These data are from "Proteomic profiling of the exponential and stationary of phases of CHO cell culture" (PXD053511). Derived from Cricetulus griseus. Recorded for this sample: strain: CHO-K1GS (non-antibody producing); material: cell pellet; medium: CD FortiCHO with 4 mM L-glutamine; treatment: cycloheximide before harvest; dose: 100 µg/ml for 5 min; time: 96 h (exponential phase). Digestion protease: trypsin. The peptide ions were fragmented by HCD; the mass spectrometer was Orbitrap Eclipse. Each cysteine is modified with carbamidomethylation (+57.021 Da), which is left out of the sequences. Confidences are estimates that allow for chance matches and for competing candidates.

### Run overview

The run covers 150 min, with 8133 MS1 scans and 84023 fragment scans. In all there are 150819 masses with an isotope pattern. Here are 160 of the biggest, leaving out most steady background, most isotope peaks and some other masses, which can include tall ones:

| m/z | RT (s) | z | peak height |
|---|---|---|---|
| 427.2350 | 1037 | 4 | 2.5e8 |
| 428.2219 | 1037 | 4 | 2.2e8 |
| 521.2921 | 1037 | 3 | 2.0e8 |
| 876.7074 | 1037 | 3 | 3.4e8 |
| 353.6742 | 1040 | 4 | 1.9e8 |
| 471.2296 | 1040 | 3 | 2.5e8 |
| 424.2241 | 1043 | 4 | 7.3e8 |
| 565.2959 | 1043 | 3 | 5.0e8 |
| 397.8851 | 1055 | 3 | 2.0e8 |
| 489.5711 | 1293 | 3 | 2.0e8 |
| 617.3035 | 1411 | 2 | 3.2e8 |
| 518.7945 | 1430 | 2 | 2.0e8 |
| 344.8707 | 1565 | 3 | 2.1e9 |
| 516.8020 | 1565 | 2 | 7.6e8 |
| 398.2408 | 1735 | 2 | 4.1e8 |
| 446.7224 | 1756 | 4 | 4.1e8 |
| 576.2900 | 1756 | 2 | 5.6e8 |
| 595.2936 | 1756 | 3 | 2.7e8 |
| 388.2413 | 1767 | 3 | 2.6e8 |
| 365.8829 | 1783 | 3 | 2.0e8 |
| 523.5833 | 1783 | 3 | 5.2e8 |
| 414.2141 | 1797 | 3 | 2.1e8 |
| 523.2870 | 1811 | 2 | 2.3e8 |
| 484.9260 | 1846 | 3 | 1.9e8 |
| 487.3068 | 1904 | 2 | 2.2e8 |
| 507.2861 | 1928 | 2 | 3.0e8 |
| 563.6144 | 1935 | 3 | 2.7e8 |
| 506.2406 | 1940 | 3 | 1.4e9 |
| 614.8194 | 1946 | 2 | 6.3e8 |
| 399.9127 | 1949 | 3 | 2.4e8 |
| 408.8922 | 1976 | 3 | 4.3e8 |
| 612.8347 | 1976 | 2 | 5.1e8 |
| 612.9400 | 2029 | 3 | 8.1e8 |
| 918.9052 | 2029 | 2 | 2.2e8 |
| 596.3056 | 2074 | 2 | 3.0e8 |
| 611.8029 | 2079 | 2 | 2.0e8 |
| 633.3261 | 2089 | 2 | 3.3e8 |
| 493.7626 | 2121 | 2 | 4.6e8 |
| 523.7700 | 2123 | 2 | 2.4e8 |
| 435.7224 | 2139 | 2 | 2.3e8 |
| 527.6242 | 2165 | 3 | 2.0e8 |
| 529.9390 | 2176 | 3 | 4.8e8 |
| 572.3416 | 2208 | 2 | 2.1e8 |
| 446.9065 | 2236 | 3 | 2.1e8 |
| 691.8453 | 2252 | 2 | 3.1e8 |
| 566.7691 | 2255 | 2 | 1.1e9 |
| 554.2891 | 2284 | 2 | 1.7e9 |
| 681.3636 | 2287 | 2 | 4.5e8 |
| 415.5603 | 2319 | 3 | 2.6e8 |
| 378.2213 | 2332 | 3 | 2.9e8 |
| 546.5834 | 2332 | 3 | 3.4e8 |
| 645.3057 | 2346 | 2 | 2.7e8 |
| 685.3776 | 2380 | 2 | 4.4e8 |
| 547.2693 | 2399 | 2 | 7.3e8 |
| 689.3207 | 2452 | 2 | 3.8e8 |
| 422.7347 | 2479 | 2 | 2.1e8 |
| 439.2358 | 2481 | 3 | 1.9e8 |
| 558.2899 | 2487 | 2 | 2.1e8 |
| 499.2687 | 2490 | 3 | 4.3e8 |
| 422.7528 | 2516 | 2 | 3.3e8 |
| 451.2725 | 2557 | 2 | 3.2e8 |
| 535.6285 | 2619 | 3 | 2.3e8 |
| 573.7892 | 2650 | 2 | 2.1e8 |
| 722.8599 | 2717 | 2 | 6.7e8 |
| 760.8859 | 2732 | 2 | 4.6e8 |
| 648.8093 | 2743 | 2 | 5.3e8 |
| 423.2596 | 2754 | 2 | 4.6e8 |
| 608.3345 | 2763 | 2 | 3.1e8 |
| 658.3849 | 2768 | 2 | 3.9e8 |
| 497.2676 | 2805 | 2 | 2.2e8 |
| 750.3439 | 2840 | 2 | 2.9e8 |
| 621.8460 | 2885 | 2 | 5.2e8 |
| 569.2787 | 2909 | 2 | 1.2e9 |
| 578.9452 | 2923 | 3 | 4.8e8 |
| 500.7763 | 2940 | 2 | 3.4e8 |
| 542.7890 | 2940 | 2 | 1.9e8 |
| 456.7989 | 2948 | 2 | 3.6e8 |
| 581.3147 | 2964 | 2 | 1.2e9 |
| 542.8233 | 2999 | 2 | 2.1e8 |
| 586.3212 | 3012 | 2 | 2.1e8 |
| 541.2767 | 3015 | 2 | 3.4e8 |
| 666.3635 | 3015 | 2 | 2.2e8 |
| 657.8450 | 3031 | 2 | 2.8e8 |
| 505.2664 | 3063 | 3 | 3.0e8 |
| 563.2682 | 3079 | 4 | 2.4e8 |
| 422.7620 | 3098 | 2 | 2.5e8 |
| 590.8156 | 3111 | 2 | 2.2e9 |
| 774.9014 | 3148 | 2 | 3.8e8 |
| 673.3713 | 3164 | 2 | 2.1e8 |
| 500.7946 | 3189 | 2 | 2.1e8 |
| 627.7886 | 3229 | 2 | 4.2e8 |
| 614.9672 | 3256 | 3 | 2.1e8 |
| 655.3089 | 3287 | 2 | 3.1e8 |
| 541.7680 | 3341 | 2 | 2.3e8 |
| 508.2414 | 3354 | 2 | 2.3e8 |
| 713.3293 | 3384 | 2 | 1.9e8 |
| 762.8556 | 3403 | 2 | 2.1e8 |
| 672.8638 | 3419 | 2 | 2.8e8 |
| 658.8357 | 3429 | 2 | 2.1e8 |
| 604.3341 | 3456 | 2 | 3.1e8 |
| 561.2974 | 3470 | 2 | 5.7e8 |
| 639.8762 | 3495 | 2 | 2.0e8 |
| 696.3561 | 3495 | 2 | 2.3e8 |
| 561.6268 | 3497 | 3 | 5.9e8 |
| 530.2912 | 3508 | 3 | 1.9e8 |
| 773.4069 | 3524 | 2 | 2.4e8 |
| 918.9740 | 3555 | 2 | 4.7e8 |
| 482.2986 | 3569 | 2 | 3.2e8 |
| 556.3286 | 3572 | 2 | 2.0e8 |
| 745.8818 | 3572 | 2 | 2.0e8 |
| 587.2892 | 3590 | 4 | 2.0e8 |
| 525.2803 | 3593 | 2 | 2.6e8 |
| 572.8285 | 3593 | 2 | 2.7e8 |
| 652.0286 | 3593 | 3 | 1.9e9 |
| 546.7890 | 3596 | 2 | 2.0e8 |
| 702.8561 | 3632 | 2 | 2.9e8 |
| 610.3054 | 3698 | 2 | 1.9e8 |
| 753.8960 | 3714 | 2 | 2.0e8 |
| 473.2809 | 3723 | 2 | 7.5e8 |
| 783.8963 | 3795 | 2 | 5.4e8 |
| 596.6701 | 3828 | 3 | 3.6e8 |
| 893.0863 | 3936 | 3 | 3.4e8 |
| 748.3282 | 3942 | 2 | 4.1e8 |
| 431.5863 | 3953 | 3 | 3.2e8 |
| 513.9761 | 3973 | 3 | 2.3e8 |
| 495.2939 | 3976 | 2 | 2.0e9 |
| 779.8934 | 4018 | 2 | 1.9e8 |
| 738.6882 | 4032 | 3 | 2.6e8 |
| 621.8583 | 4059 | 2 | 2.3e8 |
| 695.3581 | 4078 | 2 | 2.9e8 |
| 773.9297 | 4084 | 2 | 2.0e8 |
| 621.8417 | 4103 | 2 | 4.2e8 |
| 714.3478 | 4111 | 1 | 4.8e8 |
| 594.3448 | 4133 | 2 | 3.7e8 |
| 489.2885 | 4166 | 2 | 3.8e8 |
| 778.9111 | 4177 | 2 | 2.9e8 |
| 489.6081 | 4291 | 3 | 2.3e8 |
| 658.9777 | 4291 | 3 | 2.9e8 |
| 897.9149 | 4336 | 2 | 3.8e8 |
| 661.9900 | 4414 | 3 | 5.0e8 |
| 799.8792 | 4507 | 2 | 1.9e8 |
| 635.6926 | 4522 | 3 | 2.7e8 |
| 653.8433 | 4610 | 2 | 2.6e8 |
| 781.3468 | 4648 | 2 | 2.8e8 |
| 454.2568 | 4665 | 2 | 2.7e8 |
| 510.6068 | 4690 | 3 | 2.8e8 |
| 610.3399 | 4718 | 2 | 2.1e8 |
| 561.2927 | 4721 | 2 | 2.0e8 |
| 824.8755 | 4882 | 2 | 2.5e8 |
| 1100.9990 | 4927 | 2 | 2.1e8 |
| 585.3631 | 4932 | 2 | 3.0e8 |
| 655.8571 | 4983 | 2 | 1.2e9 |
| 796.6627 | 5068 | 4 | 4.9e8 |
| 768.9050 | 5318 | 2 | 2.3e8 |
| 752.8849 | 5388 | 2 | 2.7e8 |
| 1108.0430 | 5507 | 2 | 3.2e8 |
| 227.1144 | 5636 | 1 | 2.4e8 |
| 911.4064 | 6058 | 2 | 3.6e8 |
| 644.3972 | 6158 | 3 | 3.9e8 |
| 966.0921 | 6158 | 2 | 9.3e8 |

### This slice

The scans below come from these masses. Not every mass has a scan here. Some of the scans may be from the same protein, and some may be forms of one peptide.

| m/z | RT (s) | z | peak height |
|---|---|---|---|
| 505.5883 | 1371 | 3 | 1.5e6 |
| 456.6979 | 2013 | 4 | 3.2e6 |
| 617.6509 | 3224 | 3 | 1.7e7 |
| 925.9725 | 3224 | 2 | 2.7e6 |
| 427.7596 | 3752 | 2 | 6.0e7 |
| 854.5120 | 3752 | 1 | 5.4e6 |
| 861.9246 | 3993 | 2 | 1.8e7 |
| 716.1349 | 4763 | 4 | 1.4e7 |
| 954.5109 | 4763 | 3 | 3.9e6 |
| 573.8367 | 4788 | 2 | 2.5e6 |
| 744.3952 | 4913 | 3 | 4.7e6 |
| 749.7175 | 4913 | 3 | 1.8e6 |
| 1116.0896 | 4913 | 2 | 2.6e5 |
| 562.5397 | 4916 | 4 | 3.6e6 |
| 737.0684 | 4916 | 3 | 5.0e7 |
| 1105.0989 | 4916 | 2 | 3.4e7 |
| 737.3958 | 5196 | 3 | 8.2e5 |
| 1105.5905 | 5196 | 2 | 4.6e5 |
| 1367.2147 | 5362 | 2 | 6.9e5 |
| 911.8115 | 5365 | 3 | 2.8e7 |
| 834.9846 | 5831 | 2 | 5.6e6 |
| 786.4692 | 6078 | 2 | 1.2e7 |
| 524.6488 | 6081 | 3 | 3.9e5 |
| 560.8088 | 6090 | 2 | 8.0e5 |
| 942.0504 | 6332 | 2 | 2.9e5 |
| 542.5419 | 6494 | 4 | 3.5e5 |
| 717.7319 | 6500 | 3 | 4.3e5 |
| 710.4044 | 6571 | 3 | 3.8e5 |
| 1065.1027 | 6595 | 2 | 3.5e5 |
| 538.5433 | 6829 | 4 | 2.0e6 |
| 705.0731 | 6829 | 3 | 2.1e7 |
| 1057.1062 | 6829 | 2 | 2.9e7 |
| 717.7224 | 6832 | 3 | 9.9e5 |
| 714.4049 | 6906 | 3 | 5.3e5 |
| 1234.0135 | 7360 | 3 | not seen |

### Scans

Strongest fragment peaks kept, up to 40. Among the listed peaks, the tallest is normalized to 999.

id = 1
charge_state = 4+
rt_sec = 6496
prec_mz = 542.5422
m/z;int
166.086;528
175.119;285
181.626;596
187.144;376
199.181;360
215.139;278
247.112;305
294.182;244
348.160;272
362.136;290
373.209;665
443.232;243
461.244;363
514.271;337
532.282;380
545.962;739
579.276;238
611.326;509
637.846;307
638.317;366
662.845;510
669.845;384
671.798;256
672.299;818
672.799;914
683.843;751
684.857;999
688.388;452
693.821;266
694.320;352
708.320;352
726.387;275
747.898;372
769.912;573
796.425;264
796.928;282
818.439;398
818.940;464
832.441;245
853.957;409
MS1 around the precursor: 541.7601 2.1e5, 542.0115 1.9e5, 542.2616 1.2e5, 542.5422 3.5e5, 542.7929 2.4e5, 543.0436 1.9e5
Explained peaks: nothing assigned
Proposed sequence: no reliable match

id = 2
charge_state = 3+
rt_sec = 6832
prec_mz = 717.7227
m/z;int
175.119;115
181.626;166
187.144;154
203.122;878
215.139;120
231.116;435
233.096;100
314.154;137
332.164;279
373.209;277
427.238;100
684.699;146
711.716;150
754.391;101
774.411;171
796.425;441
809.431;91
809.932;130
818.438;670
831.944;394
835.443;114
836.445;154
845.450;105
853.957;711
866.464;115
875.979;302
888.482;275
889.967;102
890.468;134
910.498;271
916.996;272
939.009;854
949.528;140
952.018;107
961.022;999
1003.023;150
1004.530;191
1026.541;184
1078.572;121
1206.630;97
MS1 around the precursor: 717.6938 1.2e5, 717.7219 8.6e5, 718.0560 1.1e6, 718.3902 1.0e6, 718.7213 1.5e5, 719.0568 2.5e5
Explained peaks:
187.14  TI-28 internal
203.12  a2
215.14  TI internal
231.12  b2
233.10  MT internal
314.15  b3-18
332.16  b3
427.24  b4-18
684.70  y19(3+)
711.72  precursor-18(3+)
809.43  y15-18(2+)
809.93  y15-17(2+)
818.44  y15(2+)
845.45  y16-17(2+)
853.96  y16(2+)
910.50  y17(2+)
952.02  y18-18(2+)
961.02  y18(2+)
1026.54  y19(2+)
Proposed sequence: VMTIAPGLFATPLLTTLPEK, carrying a calcium ion in place of two protons (+37.947 Da) at an undetermined site - uncertain

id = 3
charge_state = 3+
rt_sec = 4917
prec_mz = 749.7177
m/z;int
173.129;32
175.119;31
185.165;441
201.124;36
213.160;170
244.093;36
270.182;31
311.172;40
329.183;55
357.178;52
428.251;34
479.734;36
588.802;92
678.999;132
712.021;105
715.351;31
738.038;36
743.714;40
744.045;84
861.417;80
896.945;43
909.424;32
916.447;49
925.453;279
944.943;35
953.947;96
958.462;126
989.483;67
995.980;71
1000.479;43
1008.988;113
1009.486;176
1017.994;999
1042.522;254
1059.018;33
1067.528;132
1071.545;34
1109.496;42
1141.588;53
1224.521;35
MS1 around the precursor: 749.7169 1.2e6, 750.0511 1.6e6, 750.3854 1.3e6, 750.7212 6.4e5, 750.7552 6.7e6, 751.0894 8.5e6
Explained peaks:
185.17  a2
201.12  y2-17
213.16  b2
244.09  GGE internal
270.18  b3
329.18  y3-17
479.73  y10(2+)
679.00  y21(3+)
712.02  y22(3+)
743.71  precursor-18(3+)
744.05  precursor-17(3+)
896.95  y18(2+)
916.45  y19-18(2+)
925.45  y19(2+)
958.46  y10
989.48  y20(2+)
1008.99  y21-18(2+)
1009.49  y21-17(2+)
1017.99  y21(2+)
1059.02  y22-17(2+)
1067.53  y22(2+)
1071.55  y11
1224.52  y12
Proposed sequence: LVGQGATAVLLDLPNSGGEAQAK plus a calcium ion in place of two protons (+37.947 Da), site not determined - uncertain

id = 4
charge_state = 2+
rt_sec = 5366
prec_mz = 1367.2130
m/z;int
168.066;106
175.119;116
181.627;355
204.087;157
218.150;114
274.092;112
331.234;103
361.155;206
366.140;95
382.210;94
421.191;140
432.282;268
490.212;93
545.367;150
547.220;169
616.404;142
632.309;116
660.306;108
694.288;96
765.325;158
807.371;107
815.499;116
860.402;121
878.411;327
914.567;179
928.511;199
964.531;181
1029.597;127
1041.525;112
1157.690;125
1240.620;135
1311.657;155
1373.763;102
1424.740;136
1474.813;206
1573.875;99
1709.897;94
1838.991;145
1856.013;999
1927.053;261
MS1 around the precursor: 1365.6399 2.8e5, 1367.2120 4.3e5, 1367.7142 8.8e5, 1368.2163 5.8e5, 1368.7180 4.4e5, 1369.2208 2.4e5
Explained peaks:
218.15  y2
331.23  y3
361.16  SCL internal
382.21  PANV internal
421.19  CLF internal
432.28  y4
545.37  y5
547.22  b5
616.40  y6
632.31  a6
660.31  b6
807.37  b7
815.50  y8
860.40  b8-18
878.41  b8
914.57  y9
928.51  y18(2+)
1029.60  y10
1157.69  y11
1373.76  y13
1474.81  y14
1573.88  y15
1838.99  y18-17
1856.01  y18
1927.05  y19
Proposed sequence: LGESCLFAPANVTSEKDVQAALTLAK - secure

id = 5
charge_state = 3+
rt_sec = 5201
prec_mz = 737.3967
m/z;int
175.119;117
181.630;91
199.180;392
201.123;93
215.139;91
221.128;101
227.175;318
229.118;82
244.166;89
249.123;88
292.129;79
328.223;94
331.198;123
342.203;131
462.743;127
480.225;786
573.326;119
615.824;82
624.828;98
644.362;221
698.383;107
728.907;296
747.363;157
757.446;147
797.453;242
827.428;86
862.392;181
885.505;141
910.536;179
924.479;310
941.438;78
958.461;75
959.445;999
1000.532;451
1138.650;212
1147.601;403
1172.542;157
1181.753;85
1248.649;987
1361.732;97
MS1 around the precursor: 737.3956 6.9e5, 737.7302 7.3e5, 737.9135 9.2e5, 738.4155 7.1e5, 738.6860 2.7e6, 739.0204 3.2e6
Explained peaks:
201.12  y2-17
342.20  LLD internal
480.23  y10(2+)
698.38  b8
747.36  y8
797.45  b9
862.39  y9
910.54  b10
941.44  y10-18
959.45  y10
1138.65  b12
Proposed sequence: LVGQGATAVLLDLPN(deam)SGGEAQAK - probable

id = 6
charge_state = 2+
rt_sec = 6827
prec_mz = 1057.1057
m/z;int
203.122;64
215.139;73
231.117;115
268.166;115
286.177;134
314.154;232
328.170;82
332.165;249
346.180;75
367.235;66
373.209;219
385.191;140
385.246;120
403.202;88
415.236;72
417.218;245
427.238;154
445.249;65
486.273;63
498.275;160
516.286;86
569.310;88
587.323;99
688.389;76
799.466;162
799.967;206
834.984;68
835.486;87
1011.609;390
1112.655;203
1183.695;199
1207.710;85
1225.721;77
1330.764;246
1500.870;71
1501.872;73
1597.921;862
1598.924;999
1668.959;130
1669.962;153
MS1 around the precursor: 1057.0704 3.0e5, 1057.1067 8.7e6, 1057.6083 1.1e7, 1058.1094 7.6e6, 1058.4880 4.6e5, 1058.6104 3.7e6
Explained peaks:
203.12  a2
215.14  TI internal
231.12  b2
268.17  PGL internal
286.18  TIA internal
314.15  b3-18
328.17  MTI-18 internal
332.17  b3
346.18  MTI internal
373.21  y3
415.24  PGLF internal
417.22  MTIA internal
427.24  b4-18
445.25  b4
486.27  PGLFA internal
498.28  b5-18
516.29  b5
587.32  PGLFAT internal
688.39  y6
799.47  y15(2+)
799.97  y15(2+)+i
834.98  y16(2+)
835.49  y16(2+)+i
1011.61  y9
1112.66  y10
1183.70  y11
1330.76  y12
1500.87  y14
1501.87  y14+i
1597.92  y15
1598.92  y15+i
1668.96  y16
1669.96  y16+i
Proposed sequence: VMTIAPGLFATPLLTTLPEK - secure

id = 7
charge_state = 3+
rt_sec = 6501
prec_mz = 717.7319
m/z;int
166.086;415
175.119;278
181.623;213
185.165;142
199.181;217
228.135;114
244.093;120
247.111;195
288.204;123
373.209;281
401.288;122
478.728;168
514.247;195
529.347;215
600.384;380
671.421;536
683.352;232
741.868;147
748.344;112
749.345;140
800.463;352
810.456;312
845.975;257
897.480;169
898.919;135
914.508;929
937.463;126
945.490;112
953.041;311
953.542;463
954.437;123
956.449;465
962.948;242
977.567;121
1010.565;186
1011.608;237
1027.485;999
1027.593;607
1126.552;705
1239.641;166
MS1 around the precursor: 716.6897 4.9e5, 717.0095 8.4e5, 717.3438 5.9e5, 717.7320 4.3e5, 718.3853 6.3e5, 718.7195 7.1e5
Explained peaks: nothing assigned
Proposed sequence: unidentified

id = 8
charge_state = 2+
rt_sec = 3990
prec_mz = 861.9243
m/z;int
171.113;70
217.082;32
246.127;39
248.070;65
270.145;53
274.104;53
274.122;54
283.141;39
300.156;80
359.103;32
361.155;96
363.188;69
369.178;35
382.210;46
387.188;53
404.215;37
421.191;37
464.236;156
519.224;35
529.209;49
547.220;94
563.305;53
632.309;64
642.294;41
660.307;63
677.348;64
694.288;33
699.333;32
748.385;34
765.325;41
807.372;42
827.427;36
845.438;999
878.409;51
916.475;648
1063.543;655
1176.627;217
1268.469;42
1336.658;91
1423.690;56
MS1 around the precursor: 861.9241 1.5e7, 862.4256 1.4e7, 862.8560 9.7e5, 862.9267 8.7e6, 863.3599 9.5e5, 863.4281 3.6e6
Against scan 4, the neutral mass is about 1010.58 Da lighter. Shared peaks include scan 4's b5, b6, b7 and b8. Shifted by that mass: that scan's y13 to 363.19 (y3 here), y14 to 464.24 (y4 here), y15 to 563.31 (y5 here), y18 to 845.44 (y8 here), y19 to 916.48 (y9 here).
Explained peaks:
171.11  b2
217.08  ES internal
246.13  CL-28 internal
248.07  SC internal
274.10  GES internal
274.12  CL internal
283.14  PAN internal
300.16  b3
361.16  SCL internal
363.19  y3
369.18  b4-18
382.21  PANV internal
387.19  b4
421.19  CLF internal
464.24  y4
519.22  a5
529.21  b5-18
547.22  b5
563.31  y5
632.31  a6
642.29  b6-18
660.31  b6
677.35  y6
748.39  y7
807.37  b7
827.43  y8-18
845.44  y8
878.41  b8
916.48  y9
1063.54  y10
1176.63  y11
1336.66  y12
1423.69  y13
Proposed sequence: LGESCLFAPANVTSEK - secure

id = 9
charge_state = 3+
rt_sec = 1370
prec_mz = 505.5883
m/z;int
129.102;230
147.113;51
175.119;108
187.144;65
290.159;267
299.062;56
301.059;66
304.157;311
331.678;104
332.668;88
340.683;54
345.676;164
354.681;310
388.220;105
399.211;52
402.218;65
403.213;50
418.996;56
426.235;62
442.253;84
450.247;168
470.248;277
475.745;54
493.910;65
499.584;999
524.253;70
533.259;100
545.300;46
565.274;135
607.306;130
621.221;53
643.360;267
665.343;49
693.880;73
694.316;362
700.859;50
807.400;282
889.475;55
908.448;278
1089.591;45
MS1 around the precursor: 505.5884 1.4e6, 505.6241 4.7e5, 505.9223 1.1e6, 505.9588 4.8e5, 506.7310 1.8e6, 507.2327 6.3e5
Explained peaks:
175.12  y1
304.16  b5(2+)
345.68  b6-18(2+)
354.68  b6(2+)
399.21  b3
402.22  b7-18(2+)
442.25  a4
450.25  y3
470.25  b4
475.75  b8(2+)
499.58  precursor-18(3+)
524.25  b9-18(2+)
533.26  b9(2+)
565.27  y4
607.31  b5
694.32  y5
807.40  y6
908.45  y7
Proposed sequence: RNQAHTLEDFQR - secure

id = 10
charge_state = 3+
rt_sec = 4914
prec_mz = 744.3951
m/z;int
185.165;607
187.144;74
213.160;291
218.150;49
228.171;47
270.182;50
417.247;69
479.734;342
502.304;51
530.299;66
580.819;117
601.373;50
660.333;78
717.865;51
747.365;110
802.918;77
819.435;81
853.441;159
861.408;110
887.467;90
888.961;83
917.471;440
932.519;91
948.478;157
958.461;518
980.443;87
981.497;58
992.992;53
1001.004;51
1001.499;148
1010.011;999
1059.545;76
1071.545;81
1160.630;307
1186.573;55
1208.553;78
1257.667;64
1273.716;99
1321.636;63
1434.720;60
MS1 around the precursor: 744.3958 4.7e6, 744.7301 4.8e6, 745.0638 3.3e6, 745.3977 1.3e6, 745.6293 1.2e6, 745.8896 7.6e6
Explained peaks:
185.17  a2
213.16  b2
218.15  y2
270.18  b3
417.25  y4
479.73  y10(2+)
660.33  y7
717.87  y14(2+)
747.37  y8
802.92  y16(2+)
853.44  y17(2+)
861.41  y9
888.96  y18(2+)
917.47  y19(2+)
958.46  y10
981.50  y20(2+)
1001.00  y21-18(2+)
1001.50  y21-17(2+)
1010.01  y21(2+)
1059.55  y22(2+)
1071.55  y11
1160.63  b12
1208.55  y12
1273.72  b13
1321.64  y13
1434.72  y14
Proposed sequence: LVGQGATAVLLDLPNSGGEAQAK with a sodium ion in place of a proton (+21.982 Da); the site is not settled - probable

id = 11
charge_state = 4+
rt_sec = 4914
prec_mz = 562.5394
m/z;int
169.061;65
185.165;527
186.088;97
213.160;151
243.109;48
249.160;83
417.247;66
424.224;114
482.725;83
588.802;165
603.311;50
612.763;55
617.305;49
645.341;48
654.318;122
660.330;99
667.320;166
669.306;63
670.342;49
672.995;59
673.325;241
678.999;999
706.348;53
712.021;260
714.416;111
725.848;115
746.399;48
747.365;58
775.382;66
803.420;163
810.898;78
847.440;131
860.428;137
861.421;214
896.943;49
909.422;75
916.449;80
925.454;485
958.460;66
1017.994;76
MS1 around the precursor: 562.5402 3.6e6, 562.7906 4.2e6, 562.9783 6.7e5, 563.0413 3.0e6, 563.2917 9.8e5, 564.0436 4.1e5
Against scan 10, the neutral mass is about 15.97 Da heavier. Recurring here: that scan's b2, y4, y7, y8 and y10. Shifted by that mass, divided by the ion's charge: that scan's y14(2+) to 725.85, y16(2+) to 810.90, y18(2+) to 896.94, y19(2+) to 925.45, y21(2+) to 1017.99.
Explained peaks:
185.17  a2
186.09  GQ internal
213.16  b2
243.11  GQG internal
417.25  y4
603.31  y6
612.76  y12(2+)
660.33  y7
669.31  y13(2+)
725.85  y14(2+)
747.37  y8
775.38  y15(2+)
810.90  y16(2+)
896.94  y18(2+)
916.45  y19-18(2+)
925.45  y19(2+)
958.46  y10
1017.99  y21(2+)
Proposed sequence: LVGQGATAVLLDLPNSGGEAQAK, carrying a calcium ion in place of two protons (+37.947 Da) at an undetermined site - probable

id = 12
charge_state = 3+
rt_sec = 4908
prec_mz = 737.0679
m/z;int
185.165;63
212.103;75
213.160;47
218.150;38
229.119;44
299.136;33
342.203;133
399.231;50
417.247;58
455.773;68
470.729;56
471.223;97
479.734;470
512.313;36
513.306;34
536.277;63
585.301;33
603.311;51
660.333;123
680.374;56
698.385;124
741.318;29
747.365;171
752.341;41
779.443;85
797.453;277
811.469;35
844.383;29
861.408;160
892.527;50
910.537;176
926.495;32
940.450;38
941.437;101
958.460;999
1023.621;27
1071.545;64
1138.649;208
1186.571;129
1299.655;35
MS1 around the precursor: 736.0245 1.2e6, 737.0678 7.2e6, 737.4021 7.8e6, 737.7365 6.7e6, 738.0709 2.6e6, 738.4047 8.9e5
Relative to scan 5, this peptide measures about 0.99 Da lighter. Shared peaks include that scan's b8, b9, b10, b12 and y8. Moved by the same mass, divided by the ion's charge: scan 5's y9 to 861.41, y10 to 958.46, y10(2+) to 479.73.
Explained peaks:
185.17  a2
212.10  PN internal
213.16  b2
218.15  y2
229.12  LD internal
299.14  PNS internal
342.20  LLD internal
417.25  y4
470.73  y10-18(2+)
471.22  y10-17(2+)
479.73  y10(2+)
536.28  y11(2+)
585.30  y6-18
603.31  y6
660.33  y7
680.37  b8-18
698.39  b8
747.37  y8
779.44  b9-18
797.45  b9
844.38  y9-17
861.41  y9
892.53  b10-18
910.54  b10
940.45  y10-18
941.44  y10-17
958.46  y10
1023.62  b11
1071.55  y11
1138.65  b12
1186.57  y12
1299.66  y13
Proposed sequence: LVGQGATAVLLDLPNSGGEAQAK - secure

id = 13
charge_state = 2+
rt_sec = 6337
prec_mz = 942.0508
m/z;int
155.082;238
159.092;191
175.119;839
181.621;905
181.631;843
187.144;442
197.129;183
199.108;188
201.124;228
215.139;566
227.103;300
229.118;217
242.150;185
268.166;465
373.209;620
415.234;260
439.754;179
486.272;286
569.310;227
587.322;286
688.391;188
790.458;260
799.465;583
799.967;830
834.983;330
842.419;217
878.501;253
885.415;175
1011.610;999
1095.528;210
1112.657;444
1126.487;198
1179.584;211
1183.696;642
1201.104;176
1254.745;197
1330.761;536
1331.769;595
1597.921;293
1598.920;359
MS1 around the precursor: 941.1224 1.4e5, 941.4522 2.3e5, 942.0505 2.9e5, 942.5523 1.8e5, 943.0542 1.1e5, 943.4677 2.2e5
Against scan 6, the neutral mass is about 230.11 Da lighter. Shared peaks include that scan's y6, y9, y10, y11, y12, y15, y15(2+) and y16(2+). Moved by the same mass: that scan's b4 to 215.14 (b2 here).
Explained peaks:
155.08  PG internal
187.14  a2
197.13  b2-18
199.11  TP internal
215.14  b2
227.10  PE internal
268.17  b3-18
373.21  y3
415.23  PGLF internal
486.27  PGLFA internal
587.32  PGLFAT internal
688.39  y6
790.46  y15-18(2+)
799.47  y15(2+)
799.97  y15(2+)+i
834.98  y16(2+)
1011.61  y9
1112.66  y10
1183.70  y11
1330.76  y12
1331.77  y12+i
1597.92  y15
1598.92  y15+i
Proposed sequence: TIAPGLFATPLLTTLPEK - probable

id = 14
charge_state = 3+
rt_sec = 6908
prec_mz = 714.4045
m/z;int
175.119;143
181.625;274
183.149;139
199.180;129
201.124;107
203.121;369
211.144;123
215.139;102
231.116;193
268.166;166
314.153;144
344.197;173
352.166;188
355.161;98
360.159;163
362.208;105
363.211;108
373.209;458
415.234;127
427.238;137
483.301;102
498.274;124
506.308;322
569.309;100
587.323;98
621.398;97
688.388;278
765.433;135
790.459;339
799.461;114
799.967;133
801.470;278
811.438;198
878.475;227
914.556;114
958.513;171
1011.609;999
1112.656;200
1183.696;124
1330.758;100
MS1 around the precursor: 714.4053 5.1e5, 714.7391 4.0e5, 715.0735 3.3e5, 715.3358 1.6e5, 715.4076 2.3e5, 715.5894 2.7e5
Compared with scan 6, the neutral mass is about 27.99 Da heavier. Shared peaks include scan 6's b2, y3, y6, y9, y10, y11, y12 and y15(2+). Moved by the same mass: that scan's b3 to 360.16.
Explained peaks:
183.15  PL-28 internal
203.12  a2
211.14  PL internal
215.14  LT internal
231.12  b2
268.17  PGL internal
360.16  b3
373.21  y3
415.23  PGLF internal
506.31  y9(2+)
587.32  PGLFAT internal
688.39  y6
790.46  y15-18(2+)
799.46  y15(2+)
799.97  y15(2+)+i
801.47  y7
811.44  b8
914.56  y8
958.51  b9
1011.61  y9
1112.66  y10
1183.70  y11
1330.76  y12
Proposed sequence: VMT(fo)IAPGLFATPLLTTLPEK - uncertain; alternatively (fo)-VMTIAPGLFATPLLTTLPEK - outside chance
Too few site-determining ions to place the modification firmly.

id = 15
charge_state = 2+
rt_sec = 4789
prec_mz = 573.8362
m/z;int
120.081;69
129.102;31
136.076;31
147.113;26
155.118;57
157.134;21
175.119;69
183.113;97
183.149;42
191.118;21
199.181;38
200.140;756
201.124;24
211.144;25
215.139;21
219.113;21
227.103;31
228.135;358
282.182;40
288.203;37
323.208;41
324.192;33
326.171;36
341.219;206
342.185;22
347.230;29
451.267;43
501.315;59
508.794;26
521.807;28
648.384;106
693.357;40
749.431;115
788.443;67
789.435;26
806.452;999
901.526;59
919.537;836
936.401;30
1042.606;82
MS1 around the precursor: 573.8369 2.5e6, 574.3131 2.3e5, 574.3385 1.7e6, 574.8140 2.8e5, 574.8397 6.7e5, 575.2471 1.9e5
Explained peaks:
120.08  immonium F
175.12  y1
200.14  a2
228.14  b2
288.20  y2
323.21  b3-18
324.19  b3-17
341.22  b3
451.27  y8-18(2+)
501.32  y4
648.38  y5
749.43  y6
788.44  y7-18
806.45  y7
901.53  y8-18
919.54  y8
Proposed sequence: NLLGTFNVIR - secure

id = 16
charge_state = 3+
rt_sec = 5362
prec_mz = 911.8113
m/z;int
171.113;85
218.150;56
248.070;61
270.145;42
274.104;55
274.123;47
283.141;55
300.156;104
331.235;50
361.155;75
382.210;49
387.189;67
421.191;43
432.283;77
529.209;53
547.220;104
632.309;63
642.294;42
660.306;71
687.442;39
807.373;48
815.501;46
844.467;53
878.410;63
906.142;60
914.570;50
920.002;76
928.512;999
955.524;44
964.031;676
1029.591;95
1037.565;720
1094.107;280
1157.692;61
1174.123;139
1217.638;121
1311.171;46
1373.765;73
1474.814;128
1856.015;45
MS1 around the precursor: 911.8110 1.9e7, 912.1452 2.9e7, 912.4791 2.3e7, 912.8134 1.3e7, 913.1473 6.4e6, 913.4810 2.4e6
The same neutral mass as scan 4, at another charge and at about the same time. The peaks in common include that scan's y8, y9, y10, y11, y13, y14, y18 and y18(2+).
Explained peaks:
171.11  b2
218.15  y2
248.07  SC internal
274.10  GES internal
274.12  CL internal
283.14  PAN internal
300.16  b3
331.24  y3
361.16  SCL internal
382.21  PANV internal
387.19  b4
421.19  CLF internal
432.28  y4
529.21  b5-18
547.22  b5
632.31  a6
642.29  b6-18
660.31  b6
687.44  y7
807.37  b7
815.50  y8
844.47  y16(2+)
878.41  b8
906.14  precursor-17(3+)
914.57  y9
920.00  y18-17(2+)
928.51  y18(2+)
955.52  y19-17(2+)
964.03  y19(2+)
1029.59  y10
1037.57  y20(2+)
1094.11  y21(2+)
1157.69  y11
1174.12  y22(2+)
1217.64  y23(2+)
1373.77  y13
1474.81  y14
1856.02  y18
Proposed sequence: LGESCLFAPANVTSEKDVQAALTLAK - secure

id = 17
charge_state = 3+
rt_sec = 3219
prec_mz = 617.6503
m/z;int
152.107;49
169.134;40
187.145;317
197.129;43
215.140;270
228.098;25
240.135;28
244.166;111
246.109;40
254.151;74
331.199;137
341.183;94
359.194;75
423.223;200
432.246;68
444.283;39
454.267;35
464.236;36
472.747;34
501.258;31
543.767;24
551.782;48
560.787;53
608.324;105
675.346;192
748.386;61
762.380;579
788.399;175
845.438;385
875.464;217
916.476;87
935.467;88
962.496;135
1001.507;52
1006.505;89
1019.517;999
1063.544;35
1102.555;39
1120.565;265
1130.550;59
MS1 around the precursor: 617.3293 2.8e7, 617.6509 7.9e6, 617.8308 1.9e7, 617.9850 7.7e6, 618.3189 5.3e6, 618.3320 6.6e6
Relative to scan 8, this peptide measures about 128.10 Da heavier. Shared peaks include that scan's y4, y7, y8, y9 and y10. Moved by the same mass: scan 8's b6 to 788.40 (b7 here), b7 to 935.47 (b8 here), b8 to 1006.51 (b9 here).
Explained peaks:
240.14  APA internal
423.22  y8(2+)
464.24  y4
543.77  b10-17(2+)
748.39  y7
788.40  b7
845.44  y8
916.48  y9
935.47  b8
1006.51  b9
1063.54  y10
Proposed sequence: KLGESCLFAPANVTSEK - probable
Probable second peptide in the scan: LTGSLSGWTSPK/2 at m/z 617.33, with b2 215.14, y2 244.17, y3 331.20, b4 359.19, y4 432.25, y6 675.35, y7 762.38, y8 875.46, y9 962.50, y10 1019.52, y11 1120.57

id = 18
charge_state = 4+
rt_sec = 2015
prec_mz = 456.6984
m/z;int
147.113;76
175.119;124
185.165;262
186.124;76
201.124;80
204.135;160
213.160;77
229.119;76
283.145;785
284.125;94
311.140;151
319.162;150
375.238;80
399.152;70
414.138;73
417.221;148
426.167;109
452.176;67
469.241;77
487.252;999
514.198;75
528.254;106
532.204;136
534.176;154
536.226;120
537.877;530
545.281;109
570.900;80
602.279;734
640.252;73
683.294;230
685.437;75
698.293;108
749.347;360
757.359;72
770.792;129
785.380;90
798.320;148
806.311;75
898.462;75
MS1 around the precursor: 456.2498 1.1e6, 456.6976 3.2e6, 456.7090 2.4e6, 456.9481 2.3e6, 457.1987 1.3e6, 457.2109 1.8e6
Explained peaks:
175.12  y1
185.17  a2
213.16  b2
417.22  y4
528.25  y5-17
545.28  y5
757.36  y7
770.79  y14(2+)
806.31  y15(2+)
Proposed sequence: LVAGEMGQNEPDQGGQR + a calcium ion in place of two protons (+37.947 Da) (site open) - uncertain

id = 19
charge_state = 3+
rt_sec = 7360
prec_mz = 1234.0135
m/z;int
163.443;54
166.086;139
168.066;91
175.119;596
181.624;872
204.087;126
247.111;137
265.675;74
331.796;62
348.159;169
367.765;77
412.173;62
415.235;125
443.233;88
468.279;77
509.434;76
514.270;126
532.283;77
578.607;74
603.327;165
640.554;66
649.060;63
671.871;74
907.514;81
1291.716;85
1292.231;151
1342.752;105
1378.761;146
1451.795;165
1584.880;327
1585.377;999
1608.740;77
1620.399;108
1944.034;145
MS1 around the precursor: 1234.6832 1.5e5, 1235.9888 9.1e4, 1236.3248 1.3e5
Explained peaks:
175.12  y1
247.11  b2
348.16  b3
415.24  PGLF internal
443.23  b4-18
468.28  b5-64
514.27  b5-18
532.28  b5
603.33  y5
1291.72  y23(2+)
1584.88  y29(2+)
1585.38  y29(2+)+i
1620.40  y30(2+)
1944.03  y17
Proposed sequence: VM(ox)TIAPGLFATPLLTTLPEKVQNFLASQVPFPSR - uncertain

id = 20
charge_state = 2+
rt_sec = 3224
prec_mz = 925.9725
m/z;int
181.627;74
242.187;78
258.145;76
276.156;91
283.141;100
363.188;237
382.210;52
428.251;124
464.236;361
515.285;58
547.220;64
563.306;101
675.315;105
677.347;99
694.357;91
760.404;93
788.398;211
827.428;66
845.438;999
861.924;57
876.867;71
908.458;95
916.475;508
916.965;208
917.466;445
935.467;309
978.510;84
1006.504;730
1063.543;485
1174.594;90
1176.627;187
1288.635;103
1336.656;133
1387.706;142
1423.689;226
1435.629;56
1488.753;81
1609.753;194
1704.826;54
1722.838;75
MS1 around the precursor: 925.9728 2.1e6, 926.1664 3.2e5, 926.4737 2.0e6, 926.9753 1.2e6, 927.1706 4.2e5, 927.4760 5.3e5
Same neutral mass as scan 17, at another charge and at about the same time. Recurring here: scan 17's b7, b8, b9, y4, y8, y9 and y10.
Explained peaks:
242.19  b2
258.15  y2-18
276.16  y2
283.14  PAN internal
363.19  y3
382.21  PANV internal
428.25  b4
464.24  y4
515.29  b5
563.31  y5
675.32  b6
677.35  y6
694.36  b13(2+)
760.40  a7
788.40  b7
827.43  y8-18
845.44  y8
861.92  y16(2+)
916.48  y9
916.97  precursor-18(2+)
917.47  precursor-17(2+)
935.47  b8
978.51  a9
1006.50  b9
1063.54  y10
1174.59  b11
1176.63  y11
1288.64  b12
1336.66  y12
1387.71  b13
1423.69  y13
1488.75  b14
1609.75  y15
1704.83  b16
1722.84  y16
Proposed sequence: KLGESCLFAPANVTSEK - secure

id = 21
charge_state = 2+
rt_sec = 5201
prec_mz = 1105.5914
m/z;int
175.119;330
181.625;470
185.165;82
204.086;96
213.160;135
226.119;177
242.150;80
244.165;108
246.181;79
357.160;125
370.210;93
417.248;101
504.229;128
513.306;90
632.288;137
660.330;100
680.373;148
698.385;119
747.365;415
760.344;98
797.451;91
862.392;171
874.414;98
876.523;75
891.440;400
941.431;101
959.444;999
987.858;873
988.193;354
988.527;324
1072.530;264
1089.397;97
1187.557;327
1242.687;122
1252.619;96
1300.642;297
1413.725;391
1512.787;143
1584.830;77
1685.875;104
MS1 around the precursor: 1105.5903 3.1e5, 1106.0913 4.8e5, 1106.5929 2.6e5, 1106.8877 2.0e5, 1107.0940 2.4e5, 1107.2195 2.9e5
The same neutral mass as scan 5, in a different charge state and at about the same time. Recurring here: scan 5's b8, b9, y8, y9 and y10.
Explained peaks:
185.17  a2
213.16  b2
417.25  y4
660.33  y7
680.37  b8-18
698.39  b8
747.37  y8
797.45  b9
862.39  y9
941.43  y10-18
959.44  y10
1072.53  y11
1187.56  y12
1300.64  y13
1413.73  y14
1512.79  y15
Proposed sequence: LVGQGATAVLLDLPN(deam)SGGEAQAK - secure

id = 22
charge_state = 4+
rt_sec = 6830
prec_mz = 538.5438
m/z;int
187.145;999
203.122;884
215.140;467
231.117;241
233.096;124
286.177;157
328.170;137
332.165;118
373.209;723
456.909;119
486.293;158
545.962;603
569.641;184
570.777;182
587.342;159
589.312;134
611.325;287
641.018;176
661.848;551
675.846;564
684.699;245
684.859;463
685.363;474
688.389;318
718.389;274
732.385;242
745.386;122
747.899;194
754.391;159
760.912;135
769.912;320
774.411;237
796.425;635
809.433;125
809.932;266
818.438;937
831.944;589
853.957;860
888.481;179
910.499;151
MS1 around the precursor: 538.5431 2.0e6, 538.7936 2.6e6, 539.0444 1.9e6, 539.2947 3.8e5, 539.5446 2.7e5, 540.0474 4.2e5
Explained peaks: nothing assigned
Proposed sequence: none found

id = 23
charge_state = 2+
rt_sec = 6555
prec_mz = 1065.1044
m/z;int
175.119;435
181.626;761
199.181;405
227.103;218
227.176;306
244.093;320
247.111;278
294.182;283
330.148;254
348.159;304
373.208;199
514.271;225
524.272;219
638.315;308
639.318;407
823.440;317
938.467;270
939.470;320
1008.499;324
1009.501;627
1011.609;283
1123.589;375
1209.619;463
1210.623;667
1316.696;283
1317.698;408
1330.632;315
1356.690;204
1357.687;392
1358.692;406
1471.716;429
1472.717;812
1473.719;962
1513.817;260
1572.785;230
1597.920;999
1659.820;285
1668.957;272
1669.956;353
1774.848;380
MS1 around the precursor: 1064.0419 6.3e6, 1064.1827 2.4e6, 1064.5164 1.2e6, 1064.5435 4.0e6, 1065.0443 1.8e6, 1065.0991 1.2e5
Relative to scan 6, this peptide measures about 16.00 Da heavier. Shared peaks include that scan's y3, y9, y15 and y16. Moved by the same mass: that scan's b2 to 247.11, b3 to 348.16.
Explained peaks:
247.11  b2
330.15  b3-18
348.16  b3
373.21  y3
514.27  b5-18
1011.61  y9
1597.92  y15
1668.96  y16
1669.96  y16+i
Proposed sequence: VM(ox)TIAPGLFATPLLTTLPEK - probable

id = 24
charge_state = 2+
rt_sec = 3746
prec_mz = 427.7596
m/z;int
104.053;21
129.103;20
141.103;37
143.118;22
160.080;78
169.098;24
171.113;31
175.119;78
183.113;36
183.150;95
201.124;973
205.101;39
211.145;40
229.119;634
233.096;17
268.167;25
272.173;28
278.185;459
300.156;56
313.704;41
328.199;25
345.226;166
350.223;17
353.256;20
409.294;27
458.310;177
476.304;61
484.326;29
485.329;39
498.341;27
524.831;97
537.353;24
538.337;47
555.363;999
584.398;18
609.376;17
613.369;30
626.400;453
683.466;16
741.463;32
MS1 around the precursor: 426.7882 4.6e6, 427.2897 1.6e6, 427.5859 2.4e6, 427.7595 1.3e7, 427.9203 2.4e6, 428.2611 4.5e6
Explained peaks:
141.10  AP-28 internal
143.12  LG-28 internal
169.10  AP internal
171.11  LG internal
175.12  y1
183.15  PL-28 internal
201.12  a2
211.15  PL internal
229.12  b2
268.17  PLG internal
278.19  y5(2+)
300.16  b3
313.70  y6(2+)
328.20  y3-17
345.23  y3
458.31  y4
538.34  y5-17
555.36  y5
609.38  y6-17
626.40  y6
Proposed sequence: DLAPLGIR - secure

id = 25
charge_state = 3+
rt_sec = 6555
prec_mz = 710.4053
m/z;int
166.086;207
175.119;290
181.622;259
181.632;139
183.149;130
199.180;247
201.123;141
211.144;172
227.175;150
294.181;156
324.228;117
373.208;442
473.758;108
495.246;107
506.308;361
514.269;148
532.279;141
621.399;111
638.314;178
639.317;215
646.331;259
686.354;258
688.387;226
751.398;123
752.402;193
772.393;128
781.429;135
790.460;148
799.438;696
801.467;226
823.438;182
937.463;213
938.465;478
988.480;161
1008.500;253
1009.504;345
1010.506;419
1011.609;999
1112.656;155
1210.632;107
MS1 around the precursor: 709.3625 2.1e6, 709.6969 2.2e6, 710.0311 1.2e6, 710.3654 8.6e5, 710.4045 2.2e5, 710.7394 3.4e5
Compared with scan 6, the neutral mass is about 16.00 Da heavier. The peaks in common include that scan's y3, y6, y9 and y10. Shifted by that mass: that scan's b5 to 532.28.
Explained peaks:
183.15  PL-28 internal
199.18  LL-28 internal
211.14  PL internal
227.18  LL internal
324.23  PLL internal
373.21  y3
506.31  y9(2+)
514.27  b5-18
532.28  b5
686.35  b7
688.39  y6
781.43  b8-18
790.46  y15-18(2+)
799.44  b8
801.47  y7
1011.61  y9
1112.66  y10
Proposed sequence: VM(ox)TIAPGLFATPLLTTLPEK - probable

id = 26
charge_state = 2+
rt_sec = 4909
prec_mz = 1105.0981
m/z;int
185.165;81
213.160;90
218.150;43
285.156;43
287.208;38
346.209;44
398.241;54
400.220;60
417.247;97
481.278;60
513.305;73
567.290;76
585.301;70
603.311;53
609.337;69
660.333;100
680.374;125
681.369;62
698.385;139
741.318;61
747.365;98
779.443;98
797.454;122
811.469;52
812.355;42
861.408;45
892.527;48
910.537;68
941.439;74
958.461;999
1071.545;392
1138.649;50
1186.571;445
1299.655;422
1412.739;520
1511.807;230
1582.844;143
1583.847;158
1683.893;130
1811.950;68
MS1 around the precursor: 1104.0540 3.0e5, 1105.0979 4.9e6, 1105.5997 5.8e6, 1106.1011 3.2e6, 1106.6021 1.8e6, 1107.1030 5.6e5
The same neutral mass as scan 12, in a different charge state and at about the same time. Recurring here: scan 12's y6, y7, y8, y9, y10, y11, y12 and y13.
Explained peaks:
185.17  a2
213.16  b2
218.15  y2
285.16  VGQ internal
346.21  y3
398.24  b4
400.22  y4-17
417.25  y4
585.30  y6-18
603.31  y6
609.34  b7-18
660.33  y7
680.37  b8-18
698.39  b8
747.37  y8
779.44  b9-18
797.45  b9
861.41  y9
892.53  b10-18
910.54  b10
941.44  y10-17
958.46  y10
1071.55  y11
1138.65  b12
1186.57  y12
1299.66  y13
1412.74  y14
1511.81  y15
1582.84  y16
1583.85  y16+i
1683.89  y17
1811.95  y19
Proposed sequence: LVGQGATAVLLDLPNSGGEAQAK - secure

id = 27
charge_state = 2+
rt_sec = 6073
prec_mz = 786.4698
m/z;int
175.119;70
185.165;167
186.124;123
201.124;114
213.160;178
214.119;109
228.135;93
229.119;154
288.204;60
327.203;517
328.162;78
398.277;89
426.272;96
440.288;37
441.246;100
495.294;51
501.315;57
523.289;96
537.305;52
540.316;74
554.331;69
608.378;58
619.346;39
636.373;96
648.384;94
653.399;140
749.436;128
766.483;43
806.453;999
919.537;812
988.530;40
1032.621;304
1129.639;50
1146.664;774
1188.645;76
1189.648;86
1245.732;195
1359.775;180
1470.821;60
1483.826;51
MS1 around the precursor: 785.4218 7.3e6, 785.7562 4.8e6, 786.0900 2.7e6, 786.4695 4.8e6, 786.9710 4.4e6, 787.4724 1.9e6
Against scan 15, the neutral mass is about 425.27 Da heavier. The peaks in common include that scan's y1, y2, y4, y5, y6, y7 and y8. Shifted by that mass: that scan's b2 to 653.40 (b6 here), b3 to 766.48 (b7 here).
Explained peaks:
175.12  y1
185.17  a2
186.12  NV-28 internal
213.16  b2
214.12  NV internal
228.14  LN internal
288.20  y2
327.20  b3
328.16  NVN internal
398.28  a4
426.27  b4
440.29  VNLL internal
441.25  LNVN internal
501.32  y4
523.29  b5-17
540.32  b5
636.37  b6-17
648.38  y5
653.40  b6
749.44  y6
766.48  b7
806.45  y7
919.54  y8
1032.62  y9
1129.64  y10-17
1146.66  y10
1245.73  y11
1359.78  y12
Proposed sequence: VLNVNLLGTFNVIR - secure

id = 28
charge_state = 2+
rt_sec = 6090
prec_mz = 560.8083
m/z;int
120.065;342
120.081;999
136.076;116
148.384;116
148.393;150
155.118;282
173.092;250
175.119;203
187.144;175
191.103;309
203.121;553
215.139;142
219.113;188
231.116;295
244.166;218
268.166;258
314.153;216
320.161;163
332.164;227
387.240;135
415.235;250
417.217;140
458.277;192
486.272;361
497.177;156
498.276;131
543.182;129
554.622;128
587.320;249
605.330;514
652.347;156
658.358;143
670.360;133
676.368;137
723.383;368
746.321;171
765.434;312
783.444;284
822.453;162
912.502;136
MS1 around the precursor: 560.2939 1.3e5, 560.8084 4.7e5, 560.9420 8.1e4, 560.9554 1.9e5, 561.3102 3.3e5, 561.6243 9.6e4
Against scan 6, the neutral mass is about 992.59 Da lighter. The peaks in common include scan 6's b2 and b3. Shifted by that mass: scan 6's y10 to 120.07 (y1 here), y11 to 191.10 (y2 here), y15 to 605.33 (y6 here), y16 to 676.37 (y7 here).
Explained peaks:
120.07  y1
120.08  immonium F
173.09  y2-18
187.14  TI-28 internal
191.10  y2
203.12  a2
215.14  TI internal
219.11  FA internal
231.12  b2
268.17  PGL internal
314.15  b3-18
320.16  y3-18
332.16  b3
415.24  PGLF internal
417.22  MTIA internal
486.27  PGLFA internal
498.28  b5-18
587.32  y6-18
605.33  y6
652.35  b7-18
658.36  y7-18
670.36  b7
676.37  y7
765.43  b8-18
783.44  b8
912.50  b9-18
Proposed sequence: VMTIAPGLFAT - secure

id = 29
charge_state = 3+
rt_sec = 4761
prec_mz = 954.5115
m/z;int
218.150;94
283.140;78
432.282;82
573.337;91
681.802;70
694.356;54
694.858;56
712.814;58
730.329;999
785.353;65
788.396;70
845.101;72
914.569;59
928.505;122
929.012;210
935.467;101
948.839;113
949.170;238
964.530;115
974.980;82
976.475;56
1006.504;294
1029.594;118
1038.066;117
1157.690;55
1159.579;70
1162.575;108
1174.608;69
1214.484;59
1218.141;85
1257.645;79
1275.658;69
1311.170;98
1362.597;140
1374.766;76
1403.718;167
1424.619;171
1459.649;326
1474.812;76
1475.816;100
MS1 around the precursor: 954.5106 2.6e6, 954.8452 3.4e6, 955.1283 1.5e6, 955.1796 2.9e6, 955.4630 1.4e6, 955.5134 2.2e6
Against scan 16, this peptide measures about 128.10 Da heavier. The peaks in common include that scan's y2, y4, y9, y10, y11, y14 and y18(2+). Shifted by that mass: scan 16's b6 to 788.40 (b7 here), b7 to 935.47 (b8 here), b8 to 1006.50 (b9 here).
Explained peaks:
218.15  y2
283.14  PAN internal
432.28  y4
694.36  b13(2+)
694.86  b13(2+)+i
788.40  b7
914.57  y9
928.51  y18(2+)
929.01  y18(2+)+i
935.47  b8
948.84  precursor-17(3+)
949.17  precursor-17(3+)+i
1006.50  b9
1029.59  y10
1157.69  y11
1474.81  y14
1475.82  y14+i
Proposed sequence: KLGESCLFAPANVTSEKDVQAALTLAK - probable
Probable second peptide in the scan: GTQLGDKLDSFIQPPECSSNDGVELR/3 at m/z 954.79, with y5 573.34, y9 976.48, b11 1162.58, b12 1275.66, y12 1362.60, b13 1403.72, y13 1459.65

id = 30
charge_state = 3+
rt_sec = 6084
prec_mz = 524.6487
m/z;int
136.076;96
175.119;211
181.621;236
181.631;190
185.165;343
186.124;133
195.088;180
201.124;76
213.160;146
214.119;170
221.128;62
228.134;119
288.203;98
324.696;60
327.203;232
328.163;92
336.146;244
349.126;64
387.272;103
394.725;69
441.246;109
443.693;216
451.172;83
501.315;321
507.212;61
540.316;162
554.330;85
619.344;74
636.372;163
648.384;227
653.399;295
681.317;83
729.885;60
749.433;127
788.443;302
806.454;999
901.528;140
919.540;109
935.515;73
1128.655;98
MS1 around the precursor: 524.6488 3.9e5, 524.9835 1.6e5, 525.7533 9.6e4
The same neutral mass as scan 27, at another charge and at about the same time. Recurring here: scan 27's b6, y1, y2, y4, y5, y6, y7 and y8.
Explained peaks:
175.12  y1
185.17  a2
186.12  NV-28 internal
213.16  b2
214.12  NV internal
228.13  LN internal
288.20  y2
324.70  y5(2+)
327.20  b3
328.16  NVN internal
387.27  y3
394.73  y7-18(2+)
441.25  LNVN internal
501.32  y4
540.32  b5
636.37  b6-17
648.38  y5
653.40  b6
749.43  y6
788.44  y7-18
806.45  y7
901.53  y8-18
919.54  y8
1128.66  y10-18
Proposed sequence: VLNVNLLGTFNVIR - secure

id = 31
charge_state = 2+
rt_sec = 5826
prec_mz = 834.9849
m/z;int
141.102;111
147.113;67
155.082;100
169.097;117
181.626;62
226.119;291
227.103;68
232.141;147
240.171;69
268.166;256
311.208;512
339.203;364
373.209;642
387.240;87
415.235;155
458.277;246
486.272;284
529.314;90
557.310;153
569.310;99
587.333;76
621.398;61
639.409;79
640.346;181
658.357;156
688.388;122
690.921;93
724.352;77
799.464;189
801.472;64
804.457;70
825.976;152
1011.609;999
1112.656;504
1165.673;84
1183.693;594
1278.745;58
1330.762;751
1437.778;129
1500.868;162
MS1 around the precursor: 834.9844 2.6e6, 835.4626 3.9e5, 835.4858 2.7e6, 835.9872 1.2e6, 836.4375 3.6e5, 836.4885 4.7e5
Compared with scan 13, this peptide measures about 214.13 Da lighter. Shared peaks include that scan's y3, y6, y9, y10, y12 and y15(2+).
Explained peaks:
141.10  a2
147.11  y1
155.08  PG internal
169.10  b2
226.12  b3
227.10  PE internal
268.17  PGL internal
311.21  a4
339.20  b4
373.21  y3
415.24  PGLF internal
458.28  a5
486.27  b5
529.31  a6
557.31  b6
639.41  PLLTTL internal
640.35  b7-18
658.36  b7
688.39  y6
799.46  y15(2+)
801.47  y7
825.98  precursor-18(2+)
1011.61  y9
1112.66  y10
1165.67  b12-18
1278.75  b13-18
1330.76  y12
1500.87  y14
Proposed sequence: APGLFATPLLTTLPEK - secure

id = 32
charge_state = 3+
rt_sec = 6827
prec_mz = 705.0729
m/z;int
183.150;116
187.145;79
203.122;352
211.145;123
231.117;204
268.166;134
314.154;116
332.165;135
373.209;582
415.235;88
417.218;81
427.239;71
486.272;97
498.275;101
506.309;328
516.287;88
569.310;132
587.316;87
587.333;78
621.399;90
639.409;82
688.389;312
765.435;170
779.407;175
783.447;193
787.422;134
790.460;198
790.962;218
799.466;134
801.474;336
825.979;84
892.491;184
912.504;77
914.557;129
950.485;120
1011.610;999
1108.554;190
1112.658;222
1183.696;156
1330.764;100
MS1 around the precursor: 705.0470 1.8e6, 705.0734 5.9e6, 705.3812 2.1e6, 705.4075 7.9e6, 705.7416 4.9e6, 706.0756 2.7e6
The same neutral mass as scan 6, in a different charge state and at about the same time. Shared peaks include that scan's b5, y3, y6, y9, y10, y11, y12 and y15(2+).
Explained peaks:
183.15  PL-28 internal
203.12  a2
211.15  PL internal
231.12  b2
268.17  PGL internal
314.15  b3-18
332.17  b3
373.21  y3
415.24  PGLF internal
417.22  MTIA internal
427.24  b4-18
486.27  PGLFA internal
498.28  b5-18
506.31  y9(2+)
516.29  b5
587.32  PGLFAT internal
639.41  PLLTTL internal
688.39  y6
765.44  b8-18
783.45  b8
790.46  y15-18(2+)
790.96  y15-18(2+)+i
799.47  y15(2+)
801.47  y7
825.98  y16-18(2+)
912.50  b9-18
914.56  y8
1011.61  y9
1112.66  y10
1183.70  y11
1330.76  y12
Proposed sequence: VMTIAPGLFATPLLTTLPEK - secure
Probable second peptide in the scan: DIHTLAQLISAYSLVDPEK/3 at m/z 705.05, with b7 779.41, y7 787.42, b8 892.49, y8 950.49, y10 1108.55

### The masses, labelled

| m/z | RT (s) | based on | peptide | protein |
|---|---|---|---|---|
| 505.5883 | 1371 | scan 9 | RNQAHTLEDFQR | Hsd17b10 |
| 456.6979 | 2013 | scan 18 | LVAGEMGQNEPDQGGQR plus a calcium ion in place of two protons (+37.947 Da), site not determined (only a guess) | Hsd17b10, if the peptide is right |
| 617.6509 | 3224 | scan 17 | KLGESCLFAPANVTSEK | Hsd17b10 |
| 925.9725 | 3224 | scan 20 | KLGESCLFAPANVTSEK | Hsd17b10 |
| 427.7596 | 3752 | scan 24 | DLAPLGIR | Hsd17b10 |
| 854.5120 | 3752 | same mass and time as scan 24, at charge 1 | DLAPLGIR | Hsd17b10 |
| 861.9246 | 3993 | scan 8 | LGESCLFAPANVTSEK | Hsd17b10 |
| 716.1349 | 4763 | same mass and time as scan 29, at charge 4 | KLGESCLFAPANVTSEKDVQAALTLAK | Hsd17b10 |
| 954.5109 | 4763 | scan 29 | KLGESCLFAPANVTSEKDVQAALTLAK | Hsd17b10 |
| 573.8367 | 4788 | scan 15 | NLLGTFNVIR | Hsd17b10 |
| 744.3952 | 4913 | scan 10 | LVGQGATAVLLDLPNSGGEAQAK and a sodium ion in place of a proton (+21.982 Da), position not fixed by the fragments | Hsd17b10 |
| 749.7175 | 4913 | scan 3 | LVGQGATAVLLDLPNSGGEAQAK and a calcium ion in place of two protons (+37.947 Da), position not fixed by the fragments (only a guess) | Hsd17b10, if the peptide is right |
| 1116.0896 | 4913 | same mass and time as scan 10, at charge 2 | LVGQGATAVLLDLPNSGGEAQAK, carrying a sodium ion in place of a proton (+21.982 Da) at an undetermined site | Hsd17b10 |
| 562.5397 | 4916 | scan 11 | LVGQGATAVLLDLPNSGGEAQAK with a calcium ion in place of two protons (+37.947 Da) (unlocalised) | Hsd17b10 |
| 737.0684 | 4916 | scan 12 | LVGQGATAVLLDLPNSGGEAQAK | Hsd17b10 |
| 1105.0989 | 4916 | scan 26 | LVGQGATAVLLDLPNSGGEAQAK | Hsd17b10 |
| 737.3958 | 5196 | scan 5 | LVGQGATAVLLDLPN(deam)SGGEAQAK | Hsd17b10 |
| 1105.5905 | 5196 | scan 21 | LVGQGATAVLLDLPN(deam)SGGEAQAK | Hsd17b10 |
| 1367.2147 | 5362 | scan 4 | LGESCLFAPANVTSEKDVQAALTLAK | Hsd17b10 |
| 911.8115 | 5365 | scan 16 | LGESCLFAPANVTSEKDVQAALTLAK | Hsd17b10 |
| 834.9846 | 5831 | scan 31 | APGLFATPLLTTLPEK | Hsd17b10 |
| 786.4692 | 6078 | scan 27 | VLNVNLLGTFNVIR | Hsd17b10 |
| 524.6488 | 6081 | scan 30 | VLNVNLLGTFNVIR | Hsd17b10 |
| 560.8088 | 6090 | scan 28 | VMTIAPGLFAT | Hsd17b10 |
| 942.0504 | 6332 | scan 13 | TIAPGLFATPLLTTLPEK | Hsd17b10 |
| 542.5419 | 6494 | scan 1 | unknown | - |
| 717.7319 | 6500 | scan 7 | unknown | - |
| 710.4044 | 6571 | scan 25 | VM(ox)TIAPGLFATPLLTTLPEK | Hsd17b10 |
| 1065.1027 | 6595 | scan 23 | VM(ox)TIAPGLFATPLLTTLPEK | Hsd17b10 |
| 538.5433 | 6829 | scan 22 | unknown | - |
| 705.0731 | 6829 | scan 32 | VMTIAPGLFATPLLTTLPEK | Hsd17b10 |
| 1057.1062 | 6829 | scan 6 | VMTIAPGLFATPLLTTLPEK | Hsd17b10 |
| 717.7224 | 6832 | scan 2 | VMTIAPGLFATPLLTTLPEK plus a calcium ion in place of two protons (+37.947 Da), site not determined (only a guess) | Hsd17b10, if the peptide is right |
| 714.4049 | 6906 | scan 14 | VMT(fo)IAPGLFATPLLTTLPEK (uncertain) | Hsd17b10, if the peptide is right |
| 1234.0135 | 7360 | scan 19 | VM(ox)TIAPGLFATPLLTTLPEKVQNFLASQVPFPSR (uncertain) | Hsd17b10, if the peptide is right |

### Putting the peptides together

- Scans 4, 5, 6, 8, 9, 10, 11, 12, 13, 15, 16, 17, 20, 21, 23, 24, 25, 26, 27, 28, 29, 30, 31 and 32: 13 peptides of 3-hydroxyacyl-CoA dehydrogenase type-2 (Hsd17b10, G3H7U0). These scans cover residues 30-79, 105-130 and 185-212 of its 261 residues. Scans 2, 3, 14, 18 and 19 may belong here too.